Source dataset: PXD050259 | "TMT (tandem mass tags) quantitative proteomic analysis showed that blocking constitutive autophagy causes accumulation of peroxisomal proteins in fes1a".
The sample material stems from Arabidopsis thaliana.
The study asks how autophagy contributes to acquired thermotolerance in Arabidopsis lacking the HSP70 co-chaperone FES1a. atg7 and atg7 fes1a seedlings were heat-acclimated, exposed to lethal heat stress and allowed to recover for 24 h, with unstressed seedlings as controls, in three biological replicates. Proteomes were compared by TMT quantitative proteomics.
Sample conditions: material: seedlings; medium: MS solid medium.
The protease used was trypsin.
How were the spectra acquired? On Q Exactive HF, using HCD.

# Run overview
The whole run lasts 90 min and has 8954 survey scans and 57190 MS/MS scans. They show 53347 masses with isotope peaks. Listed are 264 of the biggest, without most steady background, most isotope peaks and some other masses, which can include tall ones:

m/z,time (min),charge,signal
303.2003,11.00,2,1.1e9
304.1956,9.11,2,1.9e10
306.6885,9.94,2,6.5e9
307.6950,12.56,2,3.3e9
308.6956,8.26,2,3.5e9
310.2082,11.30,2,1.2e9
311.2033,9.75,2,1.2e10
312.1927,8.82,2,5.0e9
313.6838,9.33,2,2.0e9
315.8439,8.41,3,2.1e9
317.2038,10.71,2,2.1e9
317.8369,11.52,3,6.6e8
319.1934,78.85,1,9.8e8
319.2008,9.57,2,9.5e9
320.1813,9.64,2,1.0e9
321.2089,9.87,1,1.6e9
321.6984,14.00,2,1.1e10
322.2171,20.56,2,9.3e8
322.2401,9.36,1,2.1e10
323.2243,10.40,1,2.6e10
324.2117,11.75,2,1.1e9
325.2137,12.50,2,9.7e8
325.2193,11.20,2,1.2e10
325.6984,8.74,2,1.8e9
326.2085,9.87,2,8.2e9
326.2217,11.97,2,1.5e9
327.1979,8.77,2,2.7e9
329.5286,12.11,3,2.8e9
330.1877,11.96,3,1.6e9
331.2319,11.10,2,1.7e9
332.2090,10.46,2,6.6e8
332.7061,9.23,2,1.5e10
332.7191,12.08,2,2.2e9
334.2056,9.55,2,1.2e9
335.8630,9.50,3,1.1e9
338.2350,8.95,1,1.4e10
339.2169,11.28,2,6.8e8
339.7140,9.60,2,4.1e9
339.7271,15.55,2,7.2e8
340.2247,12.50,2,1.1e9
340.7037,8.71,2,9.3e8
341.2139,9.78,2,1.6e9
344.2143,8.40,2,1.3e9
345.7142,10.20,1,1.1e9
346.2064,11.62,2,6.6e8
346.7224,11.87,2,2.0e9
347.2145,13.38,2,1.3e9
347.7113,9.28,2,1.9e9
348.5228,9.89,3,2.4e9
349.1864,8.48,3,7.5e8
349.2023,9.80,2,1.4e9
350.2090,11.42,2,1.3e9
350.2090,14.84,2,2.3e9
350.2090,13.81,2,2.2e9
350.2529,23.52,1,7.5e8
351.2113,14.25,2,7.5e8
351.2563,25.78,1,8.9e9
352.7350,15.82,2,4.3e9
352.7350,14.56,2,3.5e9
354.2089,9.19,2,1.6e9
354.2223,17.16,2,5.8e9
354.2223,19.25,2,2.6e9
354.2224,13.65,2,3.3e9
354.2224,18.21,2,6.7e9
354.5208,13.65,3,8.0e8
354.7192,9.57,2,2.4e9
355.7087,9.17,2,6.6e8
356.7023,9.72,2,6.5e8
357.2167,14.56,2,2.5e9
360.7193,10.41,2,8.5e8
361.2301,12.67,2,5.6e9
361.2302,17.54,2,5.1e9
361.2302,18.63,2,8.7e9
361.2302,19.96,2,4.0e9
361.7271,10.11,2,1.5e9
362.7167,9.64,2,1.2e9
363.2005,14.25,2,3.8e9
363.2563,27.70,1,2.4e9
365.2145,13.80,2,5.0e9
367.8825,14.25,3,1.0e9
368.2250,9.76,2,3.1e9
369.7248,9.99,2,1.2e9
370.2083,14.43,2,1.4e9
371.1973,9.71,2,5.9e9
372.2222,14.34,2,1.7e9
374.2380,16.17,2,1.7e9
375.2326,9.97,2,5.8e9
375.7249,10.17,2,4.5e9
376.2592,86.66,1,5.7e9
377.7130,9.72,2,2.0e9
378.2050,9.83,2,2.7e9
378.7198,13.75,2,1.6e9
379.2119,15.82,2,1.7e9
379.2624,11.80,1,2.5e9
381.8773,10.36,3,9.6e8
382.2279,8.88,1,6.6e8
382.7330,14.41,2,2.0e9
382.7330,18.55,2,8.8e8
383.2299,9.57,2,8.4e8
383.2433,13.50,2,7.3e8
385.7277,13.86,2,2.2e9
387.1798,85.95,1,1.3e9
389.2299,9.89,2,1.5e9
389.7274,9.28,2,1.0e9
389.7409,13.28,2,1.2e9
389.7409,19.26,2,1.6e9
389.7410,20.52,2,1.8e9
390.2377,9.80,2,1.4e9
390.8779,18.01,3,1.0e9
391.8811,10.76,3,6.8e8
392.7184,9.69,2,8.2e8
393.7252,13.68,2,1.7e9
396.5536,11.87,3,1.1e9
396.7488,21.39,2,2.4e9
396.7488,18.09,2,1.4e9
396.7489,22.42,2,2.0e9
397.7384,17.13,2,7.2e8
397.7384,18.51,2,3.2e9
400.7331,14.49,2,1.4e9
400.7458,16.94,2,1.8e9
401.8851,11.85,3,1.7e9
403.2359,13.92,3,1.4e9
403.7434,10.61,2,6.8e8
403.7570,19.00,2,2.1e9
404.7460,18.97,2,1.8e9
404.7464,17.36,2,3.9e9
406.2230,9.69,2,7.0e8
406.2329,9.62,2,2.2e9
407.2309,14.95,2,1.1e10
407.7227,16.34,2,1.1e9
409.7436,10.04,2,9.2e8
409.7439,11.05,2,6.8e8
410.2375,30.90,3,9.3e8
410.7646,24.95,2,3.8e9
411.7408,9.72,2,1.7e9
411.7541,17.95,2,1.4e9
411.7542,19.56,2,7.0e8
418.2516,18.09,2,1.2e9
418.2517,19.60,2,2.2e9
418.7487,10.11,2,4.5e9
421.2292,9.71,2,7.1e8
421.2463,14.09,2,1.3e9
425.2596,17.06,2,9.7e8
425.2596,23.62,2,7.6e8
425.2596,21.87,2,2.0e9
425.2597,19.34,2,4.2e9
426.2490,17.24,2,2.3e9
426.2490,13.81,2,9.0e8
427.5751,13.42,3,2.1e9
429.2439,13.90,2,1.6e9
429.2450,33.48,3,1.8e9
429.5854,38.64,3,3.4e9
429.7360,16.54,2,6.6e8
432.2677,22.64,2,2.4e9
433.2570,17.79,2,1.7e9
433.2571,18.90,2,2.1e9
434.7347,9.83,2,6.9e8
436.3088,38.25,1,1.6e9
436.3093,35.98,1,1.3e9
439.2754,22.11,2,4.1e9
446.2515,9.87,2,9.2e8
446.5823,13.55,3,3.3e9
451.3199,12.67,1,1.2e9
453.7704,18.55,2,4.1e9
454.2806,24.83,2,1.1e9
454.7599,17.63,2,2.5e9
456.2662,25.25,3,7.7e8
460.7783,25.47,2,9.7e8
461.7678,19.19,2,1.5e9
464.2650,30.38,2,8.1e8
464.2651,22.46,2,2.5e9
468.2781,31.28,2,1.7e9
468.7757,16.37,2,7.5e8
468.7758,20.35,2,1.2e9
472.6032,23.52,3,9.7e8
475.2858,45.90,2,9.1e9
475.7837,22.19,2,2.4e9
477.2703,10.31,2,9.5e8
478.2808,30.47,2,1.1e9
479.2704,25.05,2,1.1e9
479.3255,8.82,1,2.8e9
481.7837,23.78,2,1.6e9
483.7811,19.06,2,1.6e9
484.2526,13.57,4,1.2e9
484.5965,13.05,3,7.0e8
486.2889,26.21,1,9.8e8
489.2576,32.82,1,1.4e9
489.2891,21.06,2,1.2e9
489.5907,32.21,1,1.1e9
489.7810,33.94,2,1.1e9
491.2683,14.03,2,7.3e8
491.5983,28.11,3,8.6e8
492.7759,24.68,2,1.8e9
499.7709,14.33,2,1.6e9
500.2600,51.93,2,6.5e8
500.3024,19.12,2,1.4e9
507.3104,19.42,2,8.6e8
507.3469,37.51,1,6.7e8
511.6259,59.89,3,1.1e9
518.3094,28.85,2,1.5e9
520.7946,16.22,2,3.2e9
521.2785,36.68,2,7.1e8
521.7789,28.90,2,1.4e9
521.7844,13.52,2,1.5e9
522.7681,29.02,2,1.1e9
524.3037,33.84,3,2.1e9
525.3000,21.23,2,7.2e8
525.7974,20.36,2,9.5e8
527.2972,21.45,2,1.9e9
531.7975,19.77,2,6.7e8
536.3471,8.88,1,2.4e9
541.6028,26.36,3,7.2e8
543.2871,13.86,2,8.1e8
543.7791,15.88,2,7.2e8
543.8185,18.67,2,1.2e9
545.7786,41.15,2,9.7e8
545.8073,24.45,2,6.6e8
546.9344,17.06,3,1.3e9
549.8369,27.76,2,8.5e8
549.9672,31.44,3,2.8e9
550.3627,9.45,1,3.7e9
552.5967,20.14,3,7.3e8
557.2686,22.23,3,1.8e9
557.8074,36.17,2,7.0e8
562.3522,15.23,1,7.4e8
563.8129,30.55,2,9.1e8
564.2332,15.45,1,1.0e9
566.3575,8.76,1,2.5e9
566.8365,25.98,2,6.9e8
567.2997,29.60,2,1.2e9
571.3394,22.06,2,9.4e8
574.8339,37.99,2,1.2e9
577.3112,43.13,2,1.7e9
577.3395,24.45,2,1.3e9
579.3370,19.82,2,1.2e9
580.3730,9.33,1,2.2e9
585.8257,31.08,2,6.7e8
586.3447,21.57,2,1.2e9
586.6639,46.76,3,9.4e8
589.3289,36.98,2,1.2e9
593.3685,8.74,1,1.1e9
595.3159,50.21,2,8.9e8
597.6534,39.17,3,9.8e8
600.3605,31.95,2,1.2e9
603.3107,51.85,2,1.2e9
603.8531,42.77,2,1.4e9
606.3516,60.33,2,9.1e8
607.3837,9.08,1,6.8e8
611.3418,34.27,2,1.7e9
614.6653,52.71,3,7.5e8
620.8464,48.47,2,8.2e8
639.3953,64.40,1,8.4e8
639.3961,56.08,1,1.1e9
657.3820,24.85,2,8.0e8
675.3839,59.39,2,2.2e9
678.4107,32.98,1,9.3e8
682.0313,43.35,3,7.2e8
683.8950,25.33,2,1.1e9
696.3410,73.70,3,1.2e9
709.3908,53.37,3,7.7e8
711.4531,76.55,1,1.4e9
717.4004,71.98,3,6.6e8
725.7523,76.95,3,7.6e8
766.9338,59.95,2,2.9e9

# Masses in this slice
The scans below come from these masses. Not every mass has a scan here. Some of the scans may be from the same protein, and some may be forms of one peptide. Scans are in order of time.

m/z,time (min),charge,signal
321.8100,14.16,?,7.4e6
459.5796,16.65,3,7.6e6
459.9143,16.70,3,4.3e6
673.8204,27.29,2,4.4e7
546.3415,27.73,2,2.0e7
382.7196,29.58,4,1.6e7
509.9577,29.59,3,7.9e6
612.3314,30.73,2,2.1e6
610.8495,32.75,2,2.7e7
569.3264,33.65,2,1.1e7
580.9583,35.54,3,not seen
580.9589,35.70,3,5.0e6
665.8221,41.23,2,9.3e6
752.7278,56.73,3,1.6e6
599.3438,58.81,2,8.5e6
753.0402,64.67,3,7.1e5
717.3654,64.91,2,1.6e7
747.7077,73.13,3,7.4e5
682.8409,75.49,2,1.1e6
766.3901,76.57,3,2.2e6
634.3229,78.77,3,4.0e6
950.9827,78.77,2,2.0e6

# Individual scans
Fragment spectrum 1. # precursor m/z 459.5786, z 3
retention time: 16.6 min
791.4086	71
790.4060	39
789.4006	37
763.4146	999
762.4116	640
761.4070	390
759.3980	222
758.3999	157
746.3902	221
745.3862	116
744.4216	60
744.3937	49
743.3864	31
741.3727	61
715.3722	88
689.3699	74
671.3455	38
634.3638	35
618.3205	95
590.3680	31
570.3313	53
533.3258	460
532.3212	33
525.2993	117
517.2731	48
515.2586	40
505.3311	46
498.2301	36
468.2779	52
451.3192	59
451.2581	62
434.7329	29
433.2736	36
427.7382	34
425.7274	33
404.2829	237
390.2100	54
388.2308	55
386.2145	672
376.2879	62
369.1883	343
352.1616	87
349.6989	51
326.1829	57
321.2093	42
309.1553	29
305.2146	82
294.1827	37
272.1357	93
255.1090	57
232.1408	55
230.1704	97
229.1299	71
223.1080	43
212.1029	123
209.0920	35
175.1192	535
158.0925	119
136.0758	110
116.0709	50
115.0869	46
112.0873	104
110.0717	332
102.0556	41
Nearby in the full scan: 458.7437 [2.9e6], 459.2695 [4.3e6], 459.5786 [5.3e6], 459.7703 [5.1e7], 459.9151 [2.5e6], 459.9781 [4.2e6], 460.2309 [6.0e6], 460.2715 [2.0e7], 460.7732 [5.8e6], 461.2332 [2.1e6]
Annotated peaks:
y1 175.1192
imm H 110.0717
y1-NH3 158.0925
b2 525.2993
imm Y 136.0758
imm R-NH3 112.0873
y6 618.3205
y7 715.3722
whole tag 305.2146
y2-NH3 229.1299
y4 388.2308
b1 468.2779
y5 517.2731
imm E 102.0556
a3 634.3638
Proposed peptide: [TMTpro]-YGHPTEAAAR [99%]
Protein: GDSL esterase/lipase At5g55050 (At5g55050, Q9FIA1)

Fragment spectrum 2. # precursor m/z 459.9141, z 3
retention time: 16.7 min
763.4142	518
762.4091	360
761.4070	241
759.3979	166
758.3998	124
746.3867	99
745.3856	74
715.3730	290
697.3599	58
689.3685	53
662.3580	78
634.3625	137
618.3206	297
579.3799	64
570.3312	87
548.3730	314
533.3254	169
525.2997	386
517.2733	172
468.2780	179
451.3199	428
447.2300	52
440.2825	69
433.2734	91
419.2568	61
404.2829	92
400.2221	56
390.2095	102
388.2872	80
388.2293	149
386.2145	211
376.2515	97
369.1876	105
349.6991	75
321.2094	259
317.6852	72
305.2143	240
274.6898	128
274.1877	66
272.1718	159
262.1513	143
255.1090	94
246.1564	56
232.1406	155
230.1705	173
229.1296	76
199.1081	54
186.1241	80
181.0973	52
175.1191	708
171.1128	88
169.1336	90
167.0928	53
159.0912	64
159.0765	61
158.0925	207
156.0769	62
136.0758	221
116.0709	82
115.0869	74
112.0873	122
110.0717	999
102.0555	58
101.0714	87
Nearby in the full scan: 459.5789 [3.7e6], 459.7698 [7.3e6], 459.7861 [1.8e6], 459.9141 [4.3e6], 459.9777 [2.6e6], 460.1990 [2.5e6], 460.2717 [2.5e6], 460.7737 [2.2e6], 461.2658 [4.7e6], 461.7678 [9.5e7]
Annotated peaks:
imm H 110.0717
y1 175.1191
b2 525.2997
y6 618.3206
y7 715.3730
whole tag 305.2143
imm Y 136.0758
y1-NH3 158.0925
b1 468.2780
y5 517.2733
y4 388.2293
a3 634.3625
imm R-NH3 112.0873
int PT-CO 171.1128
b3 662.3580
y2-NH3 229.1296
a1 440.2825
imm E 102.0555
y7-H2O 697.3599
y2 246.1564
int PT 199.1081
int PT-H2O 181.0973
Proposed peptide: [TMTpro]-YGHPTEAAAR via the M+1 peak [99%]
Protein: GDSL esterase/lipase At5g55050 (At5g55050, Q9FIA1)

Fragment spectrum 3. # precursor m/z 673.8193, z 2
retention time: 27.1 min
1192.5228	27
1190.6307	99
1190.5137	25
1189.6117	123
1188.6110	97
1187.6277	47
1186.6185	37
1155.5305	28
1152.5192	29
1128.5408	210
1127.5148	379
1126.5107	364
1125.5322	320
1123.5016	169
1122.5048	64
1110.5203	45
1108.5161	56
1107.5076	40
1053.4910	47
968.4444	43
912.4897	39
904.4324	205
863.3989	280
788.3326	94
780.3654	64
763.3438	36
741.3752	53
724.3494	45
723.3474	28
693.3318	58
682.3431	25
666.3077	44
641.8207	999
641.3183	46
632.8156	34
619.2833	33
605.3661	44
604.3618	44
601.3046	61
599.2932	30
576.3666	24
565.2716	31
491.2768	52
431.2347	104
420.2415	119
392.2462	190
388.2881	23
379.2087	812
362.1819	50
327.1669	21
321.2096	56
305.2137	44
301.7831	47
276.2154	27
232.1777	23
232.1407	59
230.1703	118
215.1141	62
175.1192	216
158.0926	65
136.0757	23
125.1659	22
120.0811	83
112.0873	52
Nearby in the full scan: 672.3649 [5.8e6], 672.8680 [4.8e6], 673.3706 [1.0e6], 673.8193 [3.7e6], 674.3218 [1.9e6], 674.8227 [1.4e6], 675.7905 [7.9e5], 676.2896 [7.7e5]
Annotated peaks:
precursor-CH4SO^2+ 641.8207
y3 379.2087
y8-CH4SO 863.3989
y1 175.1192
b6-CH4SO 904.4324
a1 392.2462
b1 420.2415
imm F 120.0811
y1-NH3 158.0926
y7 780.3654
y2-NH3 215.1141
y2 232.1407
y6 693.3318
imm R-NH3 112.0873
y3-NH3 362.1819
whole tag 305.2137
y7-NH3 763.3438
y5 565.2716
Proposed peptide: [TMTpro]-DM[Oxidation]SQADFGR [99%]
Protein: Adenosylhomocysteinase 1 (SAHH1, O23255) (or a close relative)

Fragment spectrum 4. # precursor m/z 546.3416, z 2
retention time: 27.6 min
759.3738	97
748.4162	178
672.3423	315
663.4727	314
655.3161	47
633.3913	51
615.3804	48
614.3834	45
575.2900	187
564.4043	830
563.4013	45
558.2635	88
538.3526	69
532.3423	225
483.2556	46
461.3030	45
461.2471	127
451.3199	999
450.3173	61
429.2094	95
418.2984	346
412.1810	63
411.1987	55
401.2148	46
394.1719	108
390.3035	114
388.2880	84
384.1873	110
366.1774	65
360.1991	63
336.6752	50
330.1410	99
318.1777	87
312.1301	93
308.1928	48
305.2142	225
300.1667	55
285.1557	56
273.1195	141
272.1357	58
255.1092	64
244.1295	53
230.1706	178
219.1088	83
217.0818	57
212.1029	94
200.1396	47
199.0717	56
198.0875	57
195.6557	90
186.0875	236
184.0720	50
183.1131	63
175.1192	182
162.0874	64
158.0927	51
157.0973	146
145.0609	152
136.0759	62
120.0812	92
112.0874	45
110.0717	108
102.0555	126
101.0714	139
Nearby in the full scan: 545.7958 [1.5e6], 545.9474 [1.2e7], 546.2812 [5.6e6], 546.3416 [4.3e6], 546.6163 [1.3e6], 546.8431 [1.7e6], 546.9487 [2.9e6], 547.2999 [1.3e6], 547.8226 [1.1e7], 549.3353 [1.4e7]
Annotated peaks: no assignments
Proposed peptide: unknown

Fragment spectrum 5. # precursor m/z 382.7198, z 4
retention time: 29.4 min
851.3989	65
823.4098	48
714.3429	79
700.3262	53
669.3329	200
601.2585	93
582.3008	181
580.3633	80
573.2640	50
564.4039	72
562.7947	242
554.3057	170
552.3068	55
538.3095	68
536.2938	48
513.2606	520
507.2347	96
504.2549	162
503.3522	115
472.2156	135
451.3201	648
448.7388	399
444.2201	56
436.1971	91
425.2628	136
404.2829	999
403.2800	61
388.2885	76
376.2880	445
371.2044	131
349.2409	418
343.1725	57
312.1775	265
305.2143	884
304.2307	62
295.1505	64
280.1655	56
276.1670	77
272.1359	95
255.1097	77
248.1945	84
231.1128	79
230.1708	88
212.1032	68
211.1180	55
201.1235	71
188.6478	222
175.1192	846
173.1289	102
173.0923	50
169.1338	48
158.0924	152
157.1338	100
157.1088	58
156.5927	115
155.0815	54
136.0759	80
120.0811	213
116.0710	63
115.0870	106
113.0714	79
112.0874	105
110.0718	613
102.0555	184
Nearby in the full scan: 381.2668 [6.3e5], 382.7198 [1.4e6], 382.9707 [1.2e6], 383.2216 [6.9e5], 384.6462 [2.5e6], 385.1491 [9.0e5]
Annotated peaks:
b1 404.2829
whole tag 305.2143
y1 175.1192
imm H 110.0718
y8^2+ 513.2606
a1 376.2880
y7^2+ 448.7388
y2 312.1775
y9^2+ 562.7947
y5 669.3329
imm E 102.0555
y4 554.3057
y8-H2O^2+ 504.2549
y1-NH3 158.0924
y3 425.2628
int EARD 472.2156
y2^2+ 156.5927
b2 503.3522
imm R-NH3 112.0874
int RD 272.1359
y2-NH3 295.1505
y1-H2O 157.1088
int ARD 343.1725
b7^2+ 552.3068
y4-H2O 536.2938
Proposed peptide: [TMTpro]-VVEARDELHR [99%]
Protein: ADP-ribosylation factor 1 (ARF1, P36397) (or a close relative)

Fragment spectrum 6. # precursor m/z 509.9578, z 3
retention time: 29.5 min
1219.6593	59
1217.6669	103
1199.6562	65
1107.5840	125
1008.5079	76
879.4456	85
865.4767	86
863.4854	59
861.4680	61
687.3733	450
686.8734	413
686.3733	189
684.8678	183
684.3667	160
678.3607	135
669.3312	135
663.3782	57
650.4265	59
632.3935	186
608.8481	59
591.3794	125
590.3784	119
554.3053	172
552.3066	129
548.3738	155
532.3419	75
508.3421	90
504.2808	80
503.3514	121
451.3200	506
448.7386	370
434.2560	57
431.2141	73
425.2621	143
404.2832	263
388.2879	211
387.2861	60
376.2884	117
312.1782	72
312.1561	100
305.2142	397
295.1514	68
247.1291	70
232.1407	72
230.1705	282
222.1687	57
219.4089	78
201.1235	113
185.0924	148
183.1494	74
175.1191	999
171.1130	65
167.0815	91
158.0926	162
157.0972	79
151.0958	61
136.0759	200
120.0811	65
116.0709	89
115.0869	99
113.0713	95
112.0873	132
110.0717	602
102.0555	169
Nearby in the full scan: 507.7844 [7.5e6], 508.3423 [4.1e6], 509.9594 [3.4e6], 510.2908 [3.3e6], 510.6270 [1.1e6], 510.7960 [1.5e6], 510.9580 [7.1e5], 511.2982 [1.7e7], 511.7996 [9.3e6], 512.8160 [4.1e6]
The same neutral mass as scan 5, at another charge and at about the same time. Shared peaks include that scan's b2, b7^2+, y1, y2, y3, y4, y5 and y7^2+.
Annotated peaks:
y1 175.1191
imm H 110.0717
whole tag 305.2142
y7^2+ 448.7386
b1 404.2832
b3 632.3935
y4 554.3053
imm E 102.0555
y1-NH3 158.0926
y3 425.2621
y5 669.3312
imm R-NH3 112.0873
b7^2+ 552.3066
b2 503.3514
a1 376.2884
y7-NH3 879.4456
precursor-NH3^3+ 504.2808
y2 312.1782
y2-NH3 295.1514
b8-NH3 1199.6562
b8^2+ 608.8481
Proposed peptide: [TMTpro]-VVEARDELHR [99%]
Protein: ADP-ribosylation factor 1 (ARF1, P36397) (or a close relative)

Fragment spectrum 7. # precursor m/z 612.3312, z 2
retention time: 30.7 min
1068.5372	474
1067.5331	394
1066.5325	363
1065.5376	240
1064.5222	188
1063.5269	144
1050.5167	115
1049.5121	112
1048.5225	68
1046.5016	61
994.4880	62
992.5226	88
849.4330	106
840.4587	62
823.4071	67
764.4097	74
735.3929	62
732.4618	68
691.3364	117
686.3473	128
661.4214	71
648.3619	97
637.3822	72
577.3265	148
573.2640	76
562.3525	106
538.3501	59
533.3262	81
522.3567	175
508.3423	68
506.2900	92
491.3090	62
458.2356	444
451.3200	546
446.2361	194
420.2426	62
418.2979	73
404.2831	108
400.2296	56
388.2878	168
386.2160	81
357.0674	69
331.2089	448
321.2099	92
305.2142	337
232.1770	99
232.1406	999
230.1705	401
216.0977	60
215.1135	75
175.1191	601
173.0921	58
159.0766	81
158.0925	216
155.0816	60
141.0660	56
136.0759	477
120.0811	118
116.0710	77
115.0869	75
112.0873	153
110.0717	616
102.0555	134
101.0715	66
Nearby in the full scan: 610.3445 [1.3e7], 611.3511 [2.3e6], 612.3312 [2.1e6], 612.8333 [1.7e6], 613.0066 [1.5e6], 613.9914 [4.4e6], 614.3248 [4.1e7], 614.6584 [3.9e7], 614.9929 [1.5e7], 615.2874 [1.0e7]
Annotated peaks:
y2 232.1406
y1 175.1191
whole tag 305.2142
y1-NH3 158.0925
imm R-NH3 112.0873
imm E 102.0555
y7 691.3364
b1 404.2831
b7 992.5226
b2 533.3262
y2-NH3 215.1135
b5 764.4097
Proposed peptide: [TMTpro]-VESSGLN[Deamidated]GR [99%]
Protein: Pentatricopeptide repeat-containing protein At1g09900 (At1g09900, Q3EDF8)

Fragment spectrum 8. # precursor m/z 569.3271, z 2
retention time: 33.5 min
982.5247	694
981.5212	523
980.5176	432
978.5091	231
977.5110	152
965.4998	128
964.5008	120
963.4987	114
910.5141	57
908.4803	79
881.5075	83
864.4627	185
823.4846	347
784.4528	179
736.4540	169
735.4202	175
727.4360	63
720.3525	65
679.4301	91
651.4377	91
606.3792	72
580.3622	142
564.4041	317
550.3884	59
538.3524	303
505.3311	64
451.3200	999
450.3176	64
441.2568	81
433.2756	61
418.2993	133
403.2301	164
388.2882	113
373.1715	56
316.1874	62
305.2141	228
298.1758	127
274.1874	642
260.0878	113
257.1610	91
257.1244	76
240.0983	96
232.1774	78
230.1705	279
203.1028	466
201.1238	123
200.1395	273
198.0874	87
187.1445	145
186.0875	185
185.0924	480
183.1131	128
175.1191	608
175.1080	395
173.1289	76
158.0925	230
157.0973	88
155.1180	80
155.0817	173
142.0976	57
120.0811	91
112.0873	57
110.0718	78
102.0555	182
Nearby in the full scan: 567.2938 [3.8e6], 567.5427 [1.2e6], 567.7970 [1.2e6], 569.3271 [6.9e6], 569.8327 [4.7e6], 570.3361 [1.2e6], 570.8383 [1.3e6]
Annotated peaks:
y2 274.1874
y1 175.1191
y1-NH3 158.0925
whole tag 305.2141
b5 864.4627
imm E 102.0555
b4 735.4202
y3 403.2301
b1 418.2993
y2-NH3 257.1610
b3 606.3792
y6 720.3525
b2 505.3311
imm R-NH3 112.0873
Proposed peptide: [TMTpro]-LSTEEVR [90%]
Protein: Exosome complex component RRP45B (RRP45B, Q9M209)

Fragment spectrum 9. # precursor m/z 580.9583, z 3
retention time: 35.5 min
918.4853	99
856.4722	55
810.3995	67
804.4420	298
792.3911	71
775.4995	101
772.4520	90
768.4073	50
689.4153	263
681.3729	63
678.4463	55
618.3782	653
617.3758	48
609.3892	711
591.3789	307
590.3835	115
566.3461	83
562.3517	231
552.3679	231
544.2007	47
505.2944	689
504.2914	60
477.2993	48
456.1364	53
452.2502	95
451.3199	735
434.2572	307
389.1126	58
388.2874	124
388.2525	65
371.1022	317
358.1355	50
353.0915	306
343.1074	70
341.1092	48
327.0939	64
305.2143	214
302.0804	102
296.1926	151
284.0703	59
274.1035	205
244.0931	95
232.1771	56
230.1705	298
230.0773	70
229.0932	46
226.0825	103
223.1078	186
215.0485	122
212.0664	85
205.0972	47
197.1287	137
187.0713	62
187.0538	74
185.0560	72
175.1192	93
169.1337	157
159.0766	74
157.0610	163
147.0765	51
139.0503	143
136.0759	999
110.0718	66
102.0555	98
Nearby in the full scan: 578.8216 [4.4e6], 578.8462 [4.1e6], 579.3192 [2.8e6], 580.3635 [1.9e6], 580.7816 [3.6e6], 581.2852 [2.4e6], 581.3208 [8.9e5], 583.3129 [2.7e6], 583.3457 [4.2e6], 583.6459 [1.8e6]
Annotated peaks:
imm Y 136.0759
y1 451.3199
whole tag 305.2143
b1 452.2502
y2 566.3461
b5-H2O 792.3911
b5 810.3995
y3 681.3729
y4 768.4073
Proposed peptide: [TMTpro]-M[Oxidation]VDGSYSDDK[TMTpro] [99%]
Protein: Translocase of chloroplast 33, chloroplastic (TOC33, O23680)

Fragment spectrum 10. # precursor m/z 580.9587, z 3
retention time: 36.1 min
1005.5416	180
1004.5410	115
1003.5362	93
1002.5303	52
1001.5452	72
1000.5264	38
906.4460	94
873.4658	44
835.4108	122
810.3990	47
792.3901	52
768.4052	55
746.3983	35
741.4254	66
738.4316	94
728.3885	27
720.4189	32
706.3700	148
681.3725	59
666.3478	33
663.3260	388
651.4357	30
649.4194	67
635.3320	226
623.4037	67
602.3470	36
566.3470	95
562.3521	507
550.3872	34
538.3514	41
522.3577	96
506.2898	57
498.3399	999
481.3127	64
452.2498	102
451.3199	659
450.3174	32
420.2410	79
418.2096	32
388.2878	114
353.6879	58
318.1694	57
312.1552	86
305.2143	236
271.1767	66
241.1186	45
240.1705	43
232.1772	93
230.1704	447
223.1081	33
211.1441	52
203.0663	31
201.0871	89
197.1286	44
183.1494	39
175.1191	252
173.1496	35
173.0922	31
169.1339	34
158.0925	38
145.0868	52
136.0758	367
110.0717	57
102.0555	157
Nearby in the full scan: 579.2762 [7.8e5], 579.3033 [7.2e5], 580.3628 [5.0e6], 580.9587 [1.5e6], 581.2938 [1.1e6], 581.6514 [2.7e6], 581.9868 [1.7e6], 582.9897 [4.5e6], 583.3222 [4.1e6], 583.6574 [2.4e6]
The same precursor as scan 9. Shared peaks include scan 9's b1, b5, y1, y2, y3 and y4.
Annotated peaks:
y1 451.3199
imm Y 136.0758
whole tag 305.2143
b1 452.2498
y2 566.3470
y3 681.3725
y4 768.4052
b5-H2O 792.3901
b5 810.3990
b3-CH4SO 602.3470
b5-CH4SO 746.3983
b3 666.3478
Proposed peptide: [TMTpro]-M[Oxidation]VDGSYSDDK[TMTpro] [99%]
Protein: Translocase of chloroplast 33, chloroplastic (TOC33, O23680)
Likely co-fragmented peptide: [TMTpro]-SNEAEAVDTAK[TMTpro] [z=3] - b2 506.2898, y2 522.3577, y3 623.4037, b3 635.3320, b4 706.3700, y4 738.4316, b5 835.4108, b6 906.4460

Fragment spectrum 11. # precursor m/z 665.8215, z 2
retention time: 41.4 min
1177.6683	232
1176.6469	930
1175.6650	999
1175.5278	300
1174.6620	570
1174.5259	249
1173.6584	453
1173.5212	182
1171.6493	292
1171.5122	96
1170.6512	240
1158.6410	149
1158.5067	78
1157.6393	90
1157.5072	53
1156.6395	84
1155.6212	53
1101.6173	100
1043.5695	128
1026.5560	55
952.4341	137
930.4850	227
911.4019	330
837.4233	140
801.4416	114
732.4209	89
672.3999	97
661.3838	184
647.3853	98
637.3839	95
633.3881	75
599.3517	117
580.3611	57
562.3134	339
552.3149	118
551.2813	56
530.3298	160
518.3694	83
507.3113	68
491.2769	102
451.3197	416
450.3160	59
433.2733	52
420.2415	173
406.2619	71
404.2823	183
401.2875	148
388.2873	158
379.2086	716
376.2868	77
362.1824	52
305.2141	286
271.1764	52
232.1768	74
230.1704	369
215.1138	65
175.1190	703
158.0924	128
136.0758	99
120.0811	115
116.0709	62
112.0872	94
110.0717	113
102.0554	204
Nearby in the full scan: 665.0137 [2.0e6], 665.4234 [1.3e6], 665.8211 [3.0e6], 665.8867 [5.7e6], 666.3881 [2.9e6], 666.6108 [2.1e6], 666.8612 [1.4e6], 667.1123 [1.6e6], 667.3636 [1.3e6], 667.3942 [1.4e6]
Against scan 3, the neutral mass is about 16.00 Da lighter. The peaks in common include scan 3's b1, y1 and y3.
Annotated peaks:
y3 379.2086
y1 175.1190
y8 911.4019
whole tag 305.2141
b1 420.2415
b6 952.4341
y1-NH3 158.0924
imm F 120.0811
imm R-NH3 112.0872
y2-NH3 215.1138
b2 551.2813
y3-NH3 362.1824
Proposed peptide: [TMTpro]-DMSQADFGR [99%]
Protein: Adenosylhomocysteinase 1 (SAHH1, O23255) (or a close relative)

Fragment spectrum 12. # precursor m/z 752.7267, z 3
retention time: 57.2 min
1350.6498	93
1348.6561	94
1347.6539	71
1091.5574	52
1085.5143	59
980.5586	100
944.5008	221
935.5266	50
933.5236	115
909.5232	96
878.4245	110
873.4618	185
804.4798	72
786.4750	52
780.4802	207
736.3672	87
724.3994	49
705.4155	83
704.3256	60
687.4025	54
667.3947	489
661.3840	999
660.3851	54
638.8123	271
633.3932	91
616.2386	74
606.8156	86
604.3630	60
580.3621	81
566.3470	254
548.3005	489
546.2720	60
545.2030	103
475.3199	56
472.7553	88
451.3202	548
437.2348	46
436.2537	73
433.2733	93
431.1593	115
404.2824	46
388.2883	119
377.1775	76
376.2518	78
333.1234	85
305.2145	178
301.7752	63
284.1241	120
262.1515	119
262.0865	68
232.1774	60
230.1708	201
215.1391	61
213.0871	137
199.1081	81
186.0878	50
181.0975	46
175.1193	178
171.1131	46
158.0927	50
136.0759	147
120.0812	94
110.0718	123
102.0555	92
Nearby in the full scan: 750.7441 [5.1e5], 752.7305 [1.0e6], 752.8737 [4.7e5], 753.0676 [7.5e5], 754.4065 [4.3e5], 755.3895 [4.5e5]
Annotated peaks:
b3 661.3840
y1 451.3202
b2 548.3005
y3 667.3947
y2 566.3470
b6 944.5008
y4 780.4802
b5 873.4618
whole tag 305.2145
int PN[Deamidated] 213.0871
int PN[Deamidated]A 284.1241
int PN[Deamidated]AM[Oxidation] 431.1593
int PN[Deamidated]AM[Oxidation]N 545.2030
y6 980.5586
y5 909.5232
b10 13C 1348.6561
b1 433.2733
imm E 102.0555
a3 633.3932
int AM[Oxidation]N 333.1234
int PN[Deamidated]AM[Oxidation]NA 616.2386
b10 1347.6539
int M[Oxidation]N 262.0865
int IT 215.1391
int NA-CO 158.0927
int NA 186.0878
Proposed peptide: [TMTpro]-QDLPN[Deamidated]AM[Oxidation]NAAEITDK[TMTpro] [98%]
Protein: ADP-ribosylation factor 1 (ARF1, P36397) (or a close relative)

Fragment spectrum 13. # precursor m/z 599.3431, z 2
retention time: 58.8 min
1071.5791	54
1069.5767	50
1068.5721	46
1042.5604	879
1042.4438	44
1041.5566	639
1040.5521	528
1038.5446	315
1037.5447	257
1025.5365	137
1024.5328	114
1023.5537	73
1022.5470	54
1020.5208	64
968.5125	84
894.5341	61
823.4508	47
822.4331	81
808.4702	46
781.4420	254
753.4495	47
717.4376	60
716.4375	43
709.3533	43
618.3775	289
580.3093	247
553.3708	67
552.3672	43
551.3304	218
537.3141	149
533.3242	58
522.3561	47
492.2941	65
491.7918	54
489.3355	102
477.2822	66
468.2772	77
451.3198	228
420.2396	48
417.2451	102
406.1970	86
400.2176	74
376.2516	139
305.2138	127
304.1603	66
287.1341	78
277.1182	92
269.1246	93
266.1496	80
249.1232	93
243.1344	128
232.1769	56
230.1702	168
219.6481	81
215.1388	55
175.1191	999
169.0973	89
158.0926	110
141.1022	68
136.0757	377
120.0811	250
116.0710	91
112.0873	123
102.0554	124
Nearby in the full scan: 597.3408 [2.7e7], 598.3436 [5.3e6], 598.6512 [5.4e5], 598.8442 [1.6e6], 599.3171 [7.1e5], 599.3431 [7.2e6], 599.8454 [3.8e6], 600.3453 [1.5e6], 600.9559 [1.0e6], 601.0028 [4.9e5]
Annotated peaks:
y1 175.1191
imm Y 136.0757
b3 618.3775
b4 781.4420
y4 580.3093
b1 376.2516
whole tag 305.2138
imm E 102.0554
imm R-NH3 112.0873
y1-NH3 158.0926
b2 489.3355
y3 417.2451
int IEY 406.1970
y6 822.4331
y2-NH3 287.1341
y3-NH3 400.2176
y2 304.1603
b5 894.5341
a4 753.4495
y5 709.3533
Proposed peptide: [TMTpro]-AIEYLER [90%]
Protein: Pentatricopeptide repeat-containing protein At1g09900 (At1g09900, Q3EDF8)

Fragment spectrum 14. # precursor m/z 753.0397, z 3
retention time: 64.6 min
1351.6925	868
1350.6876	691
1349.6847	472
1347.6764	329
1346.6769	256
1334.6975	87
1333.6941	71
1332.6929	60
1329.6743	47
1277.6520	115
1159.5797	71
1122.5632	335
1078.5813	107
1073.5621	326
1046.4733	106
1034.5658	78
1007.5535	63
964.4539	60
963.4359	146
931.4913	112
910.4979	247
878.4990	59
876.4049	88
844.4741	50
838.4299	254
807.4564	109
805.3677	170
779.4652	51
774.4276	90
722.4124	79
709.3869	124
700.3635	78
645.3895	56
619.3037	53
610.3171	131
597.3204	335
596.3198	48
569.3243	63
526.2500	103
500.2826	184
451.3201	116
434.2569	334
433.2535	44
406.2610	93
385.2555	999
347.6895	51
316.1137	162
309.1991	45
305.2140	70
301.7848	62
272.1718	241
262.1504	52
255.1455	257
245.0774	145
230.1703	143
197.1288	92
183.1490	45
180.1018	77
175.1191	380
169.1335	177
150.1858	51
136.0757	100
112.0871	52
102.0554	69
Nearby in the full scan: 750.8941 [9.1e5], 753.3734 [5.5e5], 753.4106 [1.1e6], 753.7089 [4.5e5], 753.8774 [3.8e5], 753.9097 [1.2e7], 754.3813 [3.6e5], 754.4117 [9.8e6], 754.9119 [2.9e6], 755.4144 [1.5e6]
Annotated peaks:
y1 175.1191
b5 838.4299
y7 805.3677
y9 963.4359
b3 610.3171
b4 709.3869
y10-CH4SO 1046.4733
b1 406.2610
b5-CH4SO 774.4276
y8 876.4049
whole tag 305.2140
imm E 102.0554
b4-CH4SO 645.3895
y5 619.3037
imm R-NH3 112.0871
Proposed peptide: [TMTpro]-TM[Oxidation]GVEPVIM[Oxidation]SAGELESDR [90%]
Protein: Ribulose bisphosphate carboxylase/oxygenase activase, chloroplastic (At1g73110, A0A5S9WTY3)
Likely co-fragmented peptide: [TMTpro]-EYPIAEDLPR [z=2] - y2 272.1718, y3 385.2555, y4 500.2826, b2 597.3204, y6 700.3635, b4 807.4564, b5 878.4990, y8 910.4979, y9 1073.5621, b7 1122.5632, b9 1332.6929

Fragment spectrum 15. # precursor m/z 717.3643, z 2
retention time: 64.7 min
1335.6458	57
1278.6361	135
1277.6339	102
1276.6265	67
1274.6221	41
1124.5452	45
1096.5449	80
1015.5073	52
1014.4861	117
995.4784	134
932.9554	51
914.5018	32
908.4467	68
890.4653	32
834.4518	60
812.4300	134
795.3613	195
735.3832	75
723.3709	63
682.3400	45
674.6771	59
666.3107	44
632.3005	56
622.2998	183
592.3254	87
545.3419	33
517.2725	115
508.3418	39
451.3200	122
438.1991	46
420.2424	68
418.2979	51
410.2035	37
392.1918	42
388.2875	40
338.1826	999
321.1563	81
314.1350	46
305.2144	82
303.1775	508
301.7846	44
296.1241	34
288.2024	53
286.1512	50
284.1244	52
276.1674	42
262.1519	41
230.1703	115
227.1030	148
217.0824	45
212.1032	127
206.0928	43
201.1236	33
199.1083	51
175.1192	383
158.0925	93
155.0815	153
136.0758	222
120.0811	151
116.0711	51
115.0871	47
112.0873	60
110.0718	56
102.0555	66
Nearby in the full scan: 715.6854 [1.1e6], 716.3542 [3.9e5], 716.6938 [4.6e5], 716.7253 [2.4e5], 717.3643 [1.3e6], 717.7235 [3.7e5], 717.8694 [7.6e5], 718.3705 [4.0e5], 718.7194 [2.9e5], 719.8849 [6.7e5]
Annotated peaks:
y2 338.1826
y1 175.1192
imm Y 136.0758
b3 622.2998
imm F 120.0811
y6 812.4300
y8 1014.4861
y1-NH3 158.0925
whole tag 305.2144
y2-NH3 321.1563
b7 1096.5449
b4 735.3832
b1 420.2424
imm R-NH3 112.0873
b5 834.4518
Proposed peptide: [TMTpro]-DSDIVFDYR [99%]
Protein: Ribulose bisphosphate carboxylase/oxygenase activase, chloroplastic (At1g73110, A0A5S9WTY3)

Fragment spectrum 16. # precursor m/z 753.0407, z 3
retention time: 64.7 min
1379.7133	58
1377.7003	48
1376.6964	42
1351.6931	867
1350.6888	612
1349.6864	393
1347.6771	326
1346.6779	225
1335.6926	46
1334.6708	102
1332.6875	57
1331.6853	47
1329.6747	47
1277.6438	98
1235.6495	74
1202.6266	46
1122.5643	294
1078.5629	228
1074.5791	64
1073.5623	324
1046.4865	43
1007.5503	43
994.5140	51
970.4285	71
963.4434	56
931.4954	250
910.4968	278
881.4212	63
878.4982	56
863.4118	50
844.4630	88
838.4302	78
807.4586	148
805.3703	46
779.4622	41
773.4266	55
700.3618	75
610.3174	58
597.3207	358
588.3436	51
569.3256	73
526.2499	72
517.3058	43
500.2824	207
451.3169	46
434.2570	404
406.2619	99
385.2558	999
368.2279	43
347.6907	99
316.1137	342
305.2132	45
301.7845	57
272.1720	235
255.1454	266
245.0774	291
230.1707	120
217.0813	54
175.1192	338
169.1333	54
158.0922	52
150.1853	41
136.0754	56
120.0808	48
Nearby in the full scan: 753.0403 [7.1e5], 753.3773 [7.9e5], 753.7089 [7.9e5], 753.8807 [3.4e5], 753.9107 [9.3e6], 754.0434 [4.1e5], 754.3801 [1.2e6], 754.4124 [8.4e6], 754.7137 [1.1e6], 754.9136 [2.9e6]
The same precursor as scan 14 and at about the same time. The peaks in common include that scan's b1, b3, b5, y1, y7 and y9.
Annotated peaks:
y1 175.1192
b1 406.2619
b5 838.4302
b3 610.3174
y9 963.4434
y1-NH3 158.0922
y7 805.3703
whole tag 305.2132
Proposed peptide: [TMTpro]-TM[Oxidation]GVEPVIM[Oxidation]SAGELESDR [90%]
Protein: Ribulose bisphosphate carboxylase/oxygenase activase, chloroplastic (At1g73110, A0A5S9WTY3)
Likely co-fragmented peptide: [TMTpro]-EYPIAEDLPR [z=2] - y2 272.1720, y3 385.2558, y4 500.2824, b2 597.3207, y6 700.3618, b4 807.4586, b5 878.4982, y8 910.4968, y9 1073.5623, b7 1122.5643, b8 1235.6495

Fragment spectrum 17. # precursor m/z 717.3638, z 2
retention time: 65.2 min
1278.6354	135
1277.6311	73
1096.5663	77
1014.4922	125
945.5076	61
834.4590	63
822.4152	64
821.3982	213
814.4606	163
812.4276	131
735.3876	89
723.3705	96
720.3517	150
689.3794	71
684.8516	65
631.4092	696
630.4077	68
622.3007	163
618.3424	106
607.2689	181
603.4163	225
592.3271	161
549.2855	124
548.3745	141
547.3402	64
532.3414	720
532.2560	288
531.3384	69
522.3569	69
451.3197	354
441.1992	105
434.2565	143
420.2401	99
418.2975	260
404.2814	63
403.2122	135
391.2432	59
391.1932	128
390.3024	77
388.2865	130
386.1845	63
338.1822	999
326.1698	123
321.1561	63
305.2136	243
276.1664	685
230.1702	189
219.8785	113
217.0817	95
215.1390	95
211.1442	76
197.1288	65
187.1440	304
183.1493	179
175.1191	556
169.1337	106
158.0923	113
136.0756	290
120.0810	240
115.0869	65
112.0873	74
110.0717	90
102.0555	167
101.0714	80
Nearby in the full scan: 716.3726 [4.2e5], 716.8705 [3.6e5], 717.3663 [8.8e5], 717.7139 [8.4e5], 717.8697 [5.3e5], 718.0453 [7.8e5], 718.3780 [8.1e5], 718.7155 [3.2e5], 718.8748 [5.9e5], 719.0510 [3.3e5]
The same precursor as scan 15. The peaks in common include that scan's b3, b4, b5, b7, y1, y2, y6 and y8.
Annotated peaks:
y2 338.1822
y1 175.1191
imm Y 136.0756
whole tag 305.2136
imm F 120.0810
b3 622.3007
y6 812.4276
y8 1014.4922
y1-NH3 158.0923
b1 420.2401
b4 735.3876
b7 1096.5663
imm R-NH3 112.0873
y2-NH3 321.1561
b5 834.4590
Proposed peptide: [TMTpro]-DSDIVFDYR [99%]
Protein: Ribulose bisphosphate carboxylase/oxygenase activase, chloroplastic (At1g73110, A0A5S9WTY3)

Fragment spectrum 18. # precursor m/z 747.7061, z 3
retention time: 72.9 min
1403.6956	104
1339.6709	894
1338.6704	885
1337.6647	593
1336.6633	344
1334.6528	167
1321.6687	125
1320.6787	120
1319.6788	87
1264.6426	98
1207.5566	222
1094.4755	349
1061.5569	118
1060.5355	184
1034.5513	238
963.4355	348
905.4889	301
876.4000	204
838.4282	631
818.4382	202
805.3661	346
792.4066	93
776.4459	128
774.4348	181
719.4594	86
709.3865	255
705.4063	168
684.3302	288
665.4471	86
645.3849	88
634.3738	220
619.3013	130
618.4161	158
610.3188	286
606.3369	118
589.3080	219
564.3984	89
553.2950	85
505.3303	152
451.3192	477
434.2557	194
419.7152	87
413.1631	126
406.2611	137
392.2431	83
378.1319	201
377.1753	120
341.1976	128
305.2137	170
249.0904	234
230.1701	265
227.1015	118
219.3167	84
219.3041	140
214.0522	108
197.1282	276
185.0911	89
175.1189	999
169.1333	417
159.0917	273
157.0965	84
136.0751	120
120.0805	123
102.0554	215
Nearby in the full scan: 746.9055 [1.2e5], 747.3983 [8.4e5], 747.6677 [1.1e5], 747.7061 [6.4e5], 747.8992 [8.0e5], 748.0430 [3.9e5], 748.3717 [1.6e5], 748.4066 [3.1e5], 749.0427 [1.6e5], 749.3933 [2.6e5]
Compared with scan 14, this peptide measures about 16.00 Da lighter. Shared peaks include scan 14's b3, b4, b5, y1, y5, y7, y8 and y9.
Annotated peaks:
y1 175.1189
b5 838.4282
y10 1094.4755
y9 963.4355
y7 805.3661
b3 610.3188
b4 709.3865
b7 1034.5513
y11 1207.5566
imm E 102.0554
y8 876.4000
b5-CH4SO 774.4348
whole tag 305.2137
b1 406.2611
y5 619.3013
y3 377.1753
y13 1403.6956
b4-CH4SO 645.3849
b2 553.2950
Proposed peptide: [TMTpro]-TM[Oxidation]GVEPVIMSAGELESDR [99%]
Protein: Ribulose bisphosphate carboxylase/oxygenase activase, chloroplastic (At1g73110, A0A5S9WTY3)

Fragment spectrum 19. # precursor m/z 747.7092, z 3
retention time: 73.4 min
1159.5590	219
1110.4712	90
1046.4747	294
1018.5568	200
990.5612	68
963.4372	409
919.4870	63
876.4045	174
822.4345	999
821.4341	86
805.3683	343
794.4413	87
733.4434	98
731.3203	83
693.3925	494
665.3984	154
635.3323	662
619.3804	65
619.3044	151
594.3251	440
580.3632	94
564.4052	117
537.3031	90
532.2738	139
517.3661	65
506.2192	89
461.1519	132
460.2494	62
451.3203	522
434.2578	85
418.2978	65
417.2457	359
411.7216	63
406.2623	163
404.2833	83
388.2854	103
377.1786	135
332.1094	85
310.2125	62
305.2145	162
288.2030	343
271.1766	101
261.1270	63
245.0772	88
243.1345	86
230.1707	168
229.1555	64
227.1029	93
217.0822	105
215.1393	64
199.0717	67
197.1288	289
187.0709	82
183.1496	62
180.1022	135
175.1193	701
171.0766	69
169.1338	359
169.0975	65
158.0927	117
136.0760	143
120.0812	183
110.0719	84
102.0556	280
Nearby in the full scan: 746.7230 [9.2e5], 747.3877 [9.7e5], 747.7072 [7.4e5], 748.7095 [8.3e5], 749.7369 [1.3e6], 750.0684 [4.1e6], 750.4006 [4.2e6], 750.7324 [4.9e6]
The same precursor as scan 18. A modification may sit on another residue here, which would move the fragments between the two sites. The peaks in common include that scan's b1, y1, y3, y5, y7, y8 and y9.
Annotated peaks:
b5 822.4345
y1 175.1193
b4 693.3925
b3 594.3251
y9 963.4372
int PV-CO 169.1338
y7 805.3683
y10-CH4SO 1046.4747
int PV 197.1288
imm E 102.0556
y11-CH4SO 1159.5590
b7 1018.5568
y8 876.4045
b1 406.2623
whole tag 305.2145
a4 665.3984
y5 619.3044
y3 377.1786
y1-NH3 158.0927
int ES 217.0822
int EP 227.1029
b2 537.3031
y10 1110.4712
y4 506.2192
a5 794.4413
int EL 243.1345
int ESD 332.1094
y6-NH3 731.3203
int GE 187.0709
a7 990.5612
int ES-H2O 199.0717
int EL-CO 215.1393
b6 919.4870
int IM[Oxidation] 261.1270
int PVI 310.2125
Proposed peptide: [TMTpro]-TMGVEPVIM[Oxidation]SAGELESDR [99%]
Protein: Ribulose bisphosphate carboxylase/oxygenase activase, chloroplastic (At1g73110, A0A5S9WTY3)

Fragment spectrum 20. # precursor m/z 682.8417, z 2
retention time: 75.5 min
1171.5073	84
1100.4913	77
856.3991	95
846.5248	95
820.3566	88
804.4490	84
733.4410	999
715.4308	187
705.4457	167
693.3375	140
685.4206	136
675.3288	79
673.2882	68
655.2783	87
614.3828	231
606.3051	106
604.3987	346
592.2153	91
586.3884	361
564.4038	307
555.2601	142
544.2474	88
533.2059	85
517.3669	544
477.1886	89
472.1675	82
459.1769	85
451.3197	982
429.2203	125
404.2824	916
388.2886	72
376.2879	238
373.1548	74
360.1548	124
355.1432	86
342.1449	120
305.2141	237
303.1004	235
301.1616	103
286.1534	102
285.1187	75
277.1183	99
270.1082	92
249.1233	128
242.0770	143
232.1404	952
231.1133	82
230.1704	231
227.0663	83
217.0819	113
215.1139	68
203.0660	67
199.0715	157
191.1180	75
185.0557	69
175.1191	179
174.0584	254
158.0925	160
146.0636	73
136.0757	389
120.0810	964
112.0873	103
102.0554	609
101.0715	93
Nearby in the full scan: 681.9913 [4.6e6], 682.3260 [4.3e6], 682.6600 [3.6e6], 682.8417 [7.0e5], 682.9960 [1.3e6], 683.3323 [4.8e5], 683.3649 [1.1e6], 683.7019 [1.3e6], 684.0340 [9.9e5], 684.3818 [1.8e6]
Annotated peaks:
y1 451.3197
imm F 120.0810
imm E 102.0554
imm Y 136.0757
b1 174.0584
whole tag 305.2141
b2 303.1004
y2 614.3828
y3 685.4206
b4-H2O 533.2059
a1 146.0636
Proposed peptide: [Acetyl]-MEFTEAYK[TMTpro] [65%]; or another sequence or form [35%]
Protein: hypothetical protein (AT9943_LOCUS18587, A0A7G2FB24), if the peptide is right

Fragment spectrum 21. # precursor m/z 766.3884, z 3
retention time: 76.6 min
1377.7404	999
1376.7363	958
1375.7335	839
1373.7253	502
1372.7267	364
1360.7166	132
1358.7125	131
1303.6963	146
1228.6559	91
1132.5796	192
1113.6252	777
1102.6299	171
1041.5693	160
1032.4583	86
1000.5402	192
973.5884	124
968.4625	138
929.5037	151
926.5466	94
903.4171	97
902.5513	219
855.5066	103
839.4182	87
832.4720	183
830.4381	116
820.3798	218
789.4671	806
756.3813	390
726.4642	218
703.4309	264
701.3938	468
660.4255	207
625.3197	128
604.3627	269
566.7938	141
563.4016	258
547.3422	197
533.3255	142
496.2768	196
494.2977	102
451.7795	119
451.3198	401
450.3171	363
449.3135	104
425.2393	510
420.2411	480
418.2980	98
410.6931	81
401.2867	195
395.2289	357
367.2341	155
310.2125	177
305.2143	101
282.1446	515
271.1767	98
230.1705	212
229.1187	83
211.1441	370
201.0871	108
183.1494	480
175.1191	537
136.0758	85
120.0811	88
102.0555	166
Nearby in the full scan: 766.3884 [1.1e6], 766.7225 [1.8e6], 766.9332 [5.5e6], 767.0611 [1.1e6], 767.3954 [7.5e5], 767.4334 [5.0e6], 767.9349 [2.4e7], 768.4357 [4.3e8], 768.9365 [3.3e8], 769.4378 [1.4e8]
Annotated peaks:
b4 789.4671
y1 175.1191
y7-CH4SO 756.3813
b5 902.5513
y7 820.3798
b3 660.4255
b2 547.3422
b7 1102.6299
imm E 102.0555
b6 973.5884
whole tag 305.2143
b1 418.2980
y8-CH4SO 903.4171
y9-CH4SO 1032.4583
y7^2+ 410.6931
Proposed peptide: [TMTpro]-LELELAEVEM[Oxidation]PGLM[Oxidation]AC[Carbamidomethyl]R [99%]
Protein: Adenosylhomocysteinase 1 (SAHH1, O23255)
Likely co-fragmented peptide: [TMTpro]-DLAVEGNEIIR [z=2] - y3 401.2867, b2 533.3255, b3 604.3627, y6 701.3938, b4 703.4309, y7 830.4381, b5 832.4720, y8 929.5037, y9 1000.5402, y10 1113.6252, b8 1132.5796

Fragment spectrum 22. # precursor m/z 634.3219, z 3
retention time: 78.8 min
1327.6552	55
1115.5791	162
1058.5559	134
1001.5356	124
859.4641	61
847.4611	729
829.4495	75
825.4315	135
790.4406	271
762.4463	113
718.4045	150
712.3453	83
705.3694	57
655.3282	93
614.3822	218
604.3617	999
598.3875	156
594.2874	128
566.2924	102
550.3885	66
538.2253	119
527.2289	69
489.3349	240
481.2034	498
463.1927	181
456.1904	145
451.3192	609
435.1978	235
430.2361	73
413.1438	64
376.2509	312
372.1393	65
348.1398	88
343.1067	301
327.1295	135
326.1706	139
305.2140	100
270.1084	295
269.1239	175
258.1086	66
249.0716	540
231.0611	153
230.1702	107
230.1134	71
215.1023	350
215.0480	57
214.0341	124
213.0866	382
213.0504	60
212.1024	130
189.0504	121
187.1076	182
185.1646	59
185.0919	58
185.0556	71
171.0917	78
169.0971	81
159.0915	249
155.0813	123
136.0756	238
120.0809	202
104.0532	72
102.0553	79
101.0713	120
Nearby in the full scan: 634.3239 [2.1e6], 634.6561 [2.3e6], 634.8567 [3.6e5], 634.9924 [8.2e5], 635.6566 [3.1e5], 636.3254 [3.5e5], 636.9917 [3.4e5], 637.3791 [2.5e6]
Annotated peaks:
b3 604.3617
b5 847.4611
y2 249.0716
int PGGGPD 481.2034
b1 376.2509
int GPD 270.1084
b4 790.4406
imm W 159.0915
b2 489.3349
int GPGG 269.1239
b9 1115.5791
y2-H2O 231.0611
int DWGP 456.1904
int PDL 326.1706
int GGPD 327.1295
b8 1058.5559
int GPG 212.1024
b7 1001.5356
a4 762.4463
whole tag 305.2140
y3 348.1398
b5-H2O 829.4495
b11 1327.6552
Proposed peptide: [TMTpro]-ALDWGPGGGPDLIVDD [99%]
Protein: Adenosylhomocysteinase 1 (SAHH1, O23255) (or a close relative)

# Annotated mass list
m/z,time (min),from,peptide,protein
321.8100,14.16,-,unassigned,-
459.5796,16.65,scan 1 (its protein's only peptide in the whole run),[TMTpro]-YGHPTEAAAR,At5g55050 (rests on one peptide)
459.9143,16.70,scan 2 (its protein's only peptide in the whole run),[TMTpro]-YGHPTEAAAR via the M+1 peak,At5g55050 (rests on one peptide)
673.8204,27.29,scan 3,[TMTpro]-DM[Oxidation]SQADFGR,SAHH1 (or a close relative)
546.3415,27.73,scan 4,unassigned,-
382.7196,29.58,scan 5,[TMTpro]-VVEARDELHR,ARF1 (or a close relative)
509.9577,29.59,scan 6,[TMTpro]-VVEARDELHR,ARF1 (or a close relative)
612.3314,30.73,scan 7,[TMTpro]-VESSGLN[Deamidated]GR,At1g09900
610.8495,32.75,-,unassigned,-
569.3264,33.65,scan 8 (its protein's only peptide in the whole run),[TMTpro]-LSTEEVR,RRP45B (rests on one peptide)
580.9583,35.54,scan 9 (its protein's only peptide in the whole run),[TMTpro]-M[Oxidation]VDGSYSDDK[TMTpro],TOC33 (rests on one peptide)
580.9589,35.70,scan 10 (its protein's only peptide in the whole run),[TMTpro]-M[Oxidation]VDGSYSDDK[TMTpro],TOC33 (rests on one peptide)
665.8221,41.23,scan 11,[TMTpro]-DMSQADFGR,SAHH1 (or a close relative)
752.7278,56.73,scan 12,[TMTpro]-QDLPN[Deamidated]AM[Oxidation]NAAEITDK[TMTpro],ARF1 (or a close relative)
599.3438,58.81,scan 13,[TMTpro]-AIEYLER,At1g09900
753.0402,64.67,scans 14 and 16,[TMTpro]-TM[Oxidation]GVEPVIM[Oxidation]SAGELESDR,"Ribulose bisphosphate carboxylase/oxygenase activase, chloroplastic (A0A5S9WTY3)"
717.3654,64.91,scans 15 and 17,[TMTpro]-DSDIVFDYR,"Ribulose bisphosphate carboxylase/oxygenase activase, chloroplastic (A0A5S9WTY3)"
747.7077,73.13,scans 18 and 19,[TMTpro]-TMGVEPVIM[Oxidation]SAGELESDR,"Ribulose bisphosphate carboxylase/oxygenase activase, chloroplastic (A0A5S9WTY3)"
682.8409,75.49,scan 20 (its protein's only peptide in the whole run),[Acetyl]-MEFTEAYK[TMTpro] (uncertain),"hypothetical protein (A0A7G2FB24), if the peptide is right (rests on one peptide)"
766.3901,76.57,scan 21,[TMTpro]-LELELAEVEM[Oxidation]PGLM[Oxidation]AC[Carbamidomethyl]R,SAHH1
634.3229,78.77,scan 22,[TMTpro]-ALDWGPGGGPDLIVDD,SAHH1 (or a close relative)
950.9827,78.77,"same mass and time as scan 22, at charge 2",[TMTpro]-ALDWGPGGGPDLIVDD,SAHH1 (or a close relative)

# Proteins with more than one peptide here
- Scans 3, 11, 21 and 22: 3 peptides of Adenosylhomocysteinase 1 (SAHH1, O23255). These scans cover residues 18-43 and 124-139 of its 485 residues. 2 of the peptides could also come from a close relative.
- Scans 5, 6 and 12: 2 peptides of ADP-ribosylation factor 1 (ARF1, P36397). These scans cover residues 100-109 and 128-142 of its 181 residues. Each could also come from a close relative.
- Scans 7 and 13: 2 peptides of Pentatricopeptide repeat-containing protein At1g09900 (At1g09900, Q3EDF8). These scans cover residues 63-71 and 398-404 of its 598 residues.
- Scans 14, 15, 16, 17, 18 and 19: 2 peptides of Ribulose bisphosphate carboxylase/oxygenase activase, chloroplastic (At1g73110, A0A5S9WTY3). These scans cover residues 114-122 and 187-204 of its 432 residues.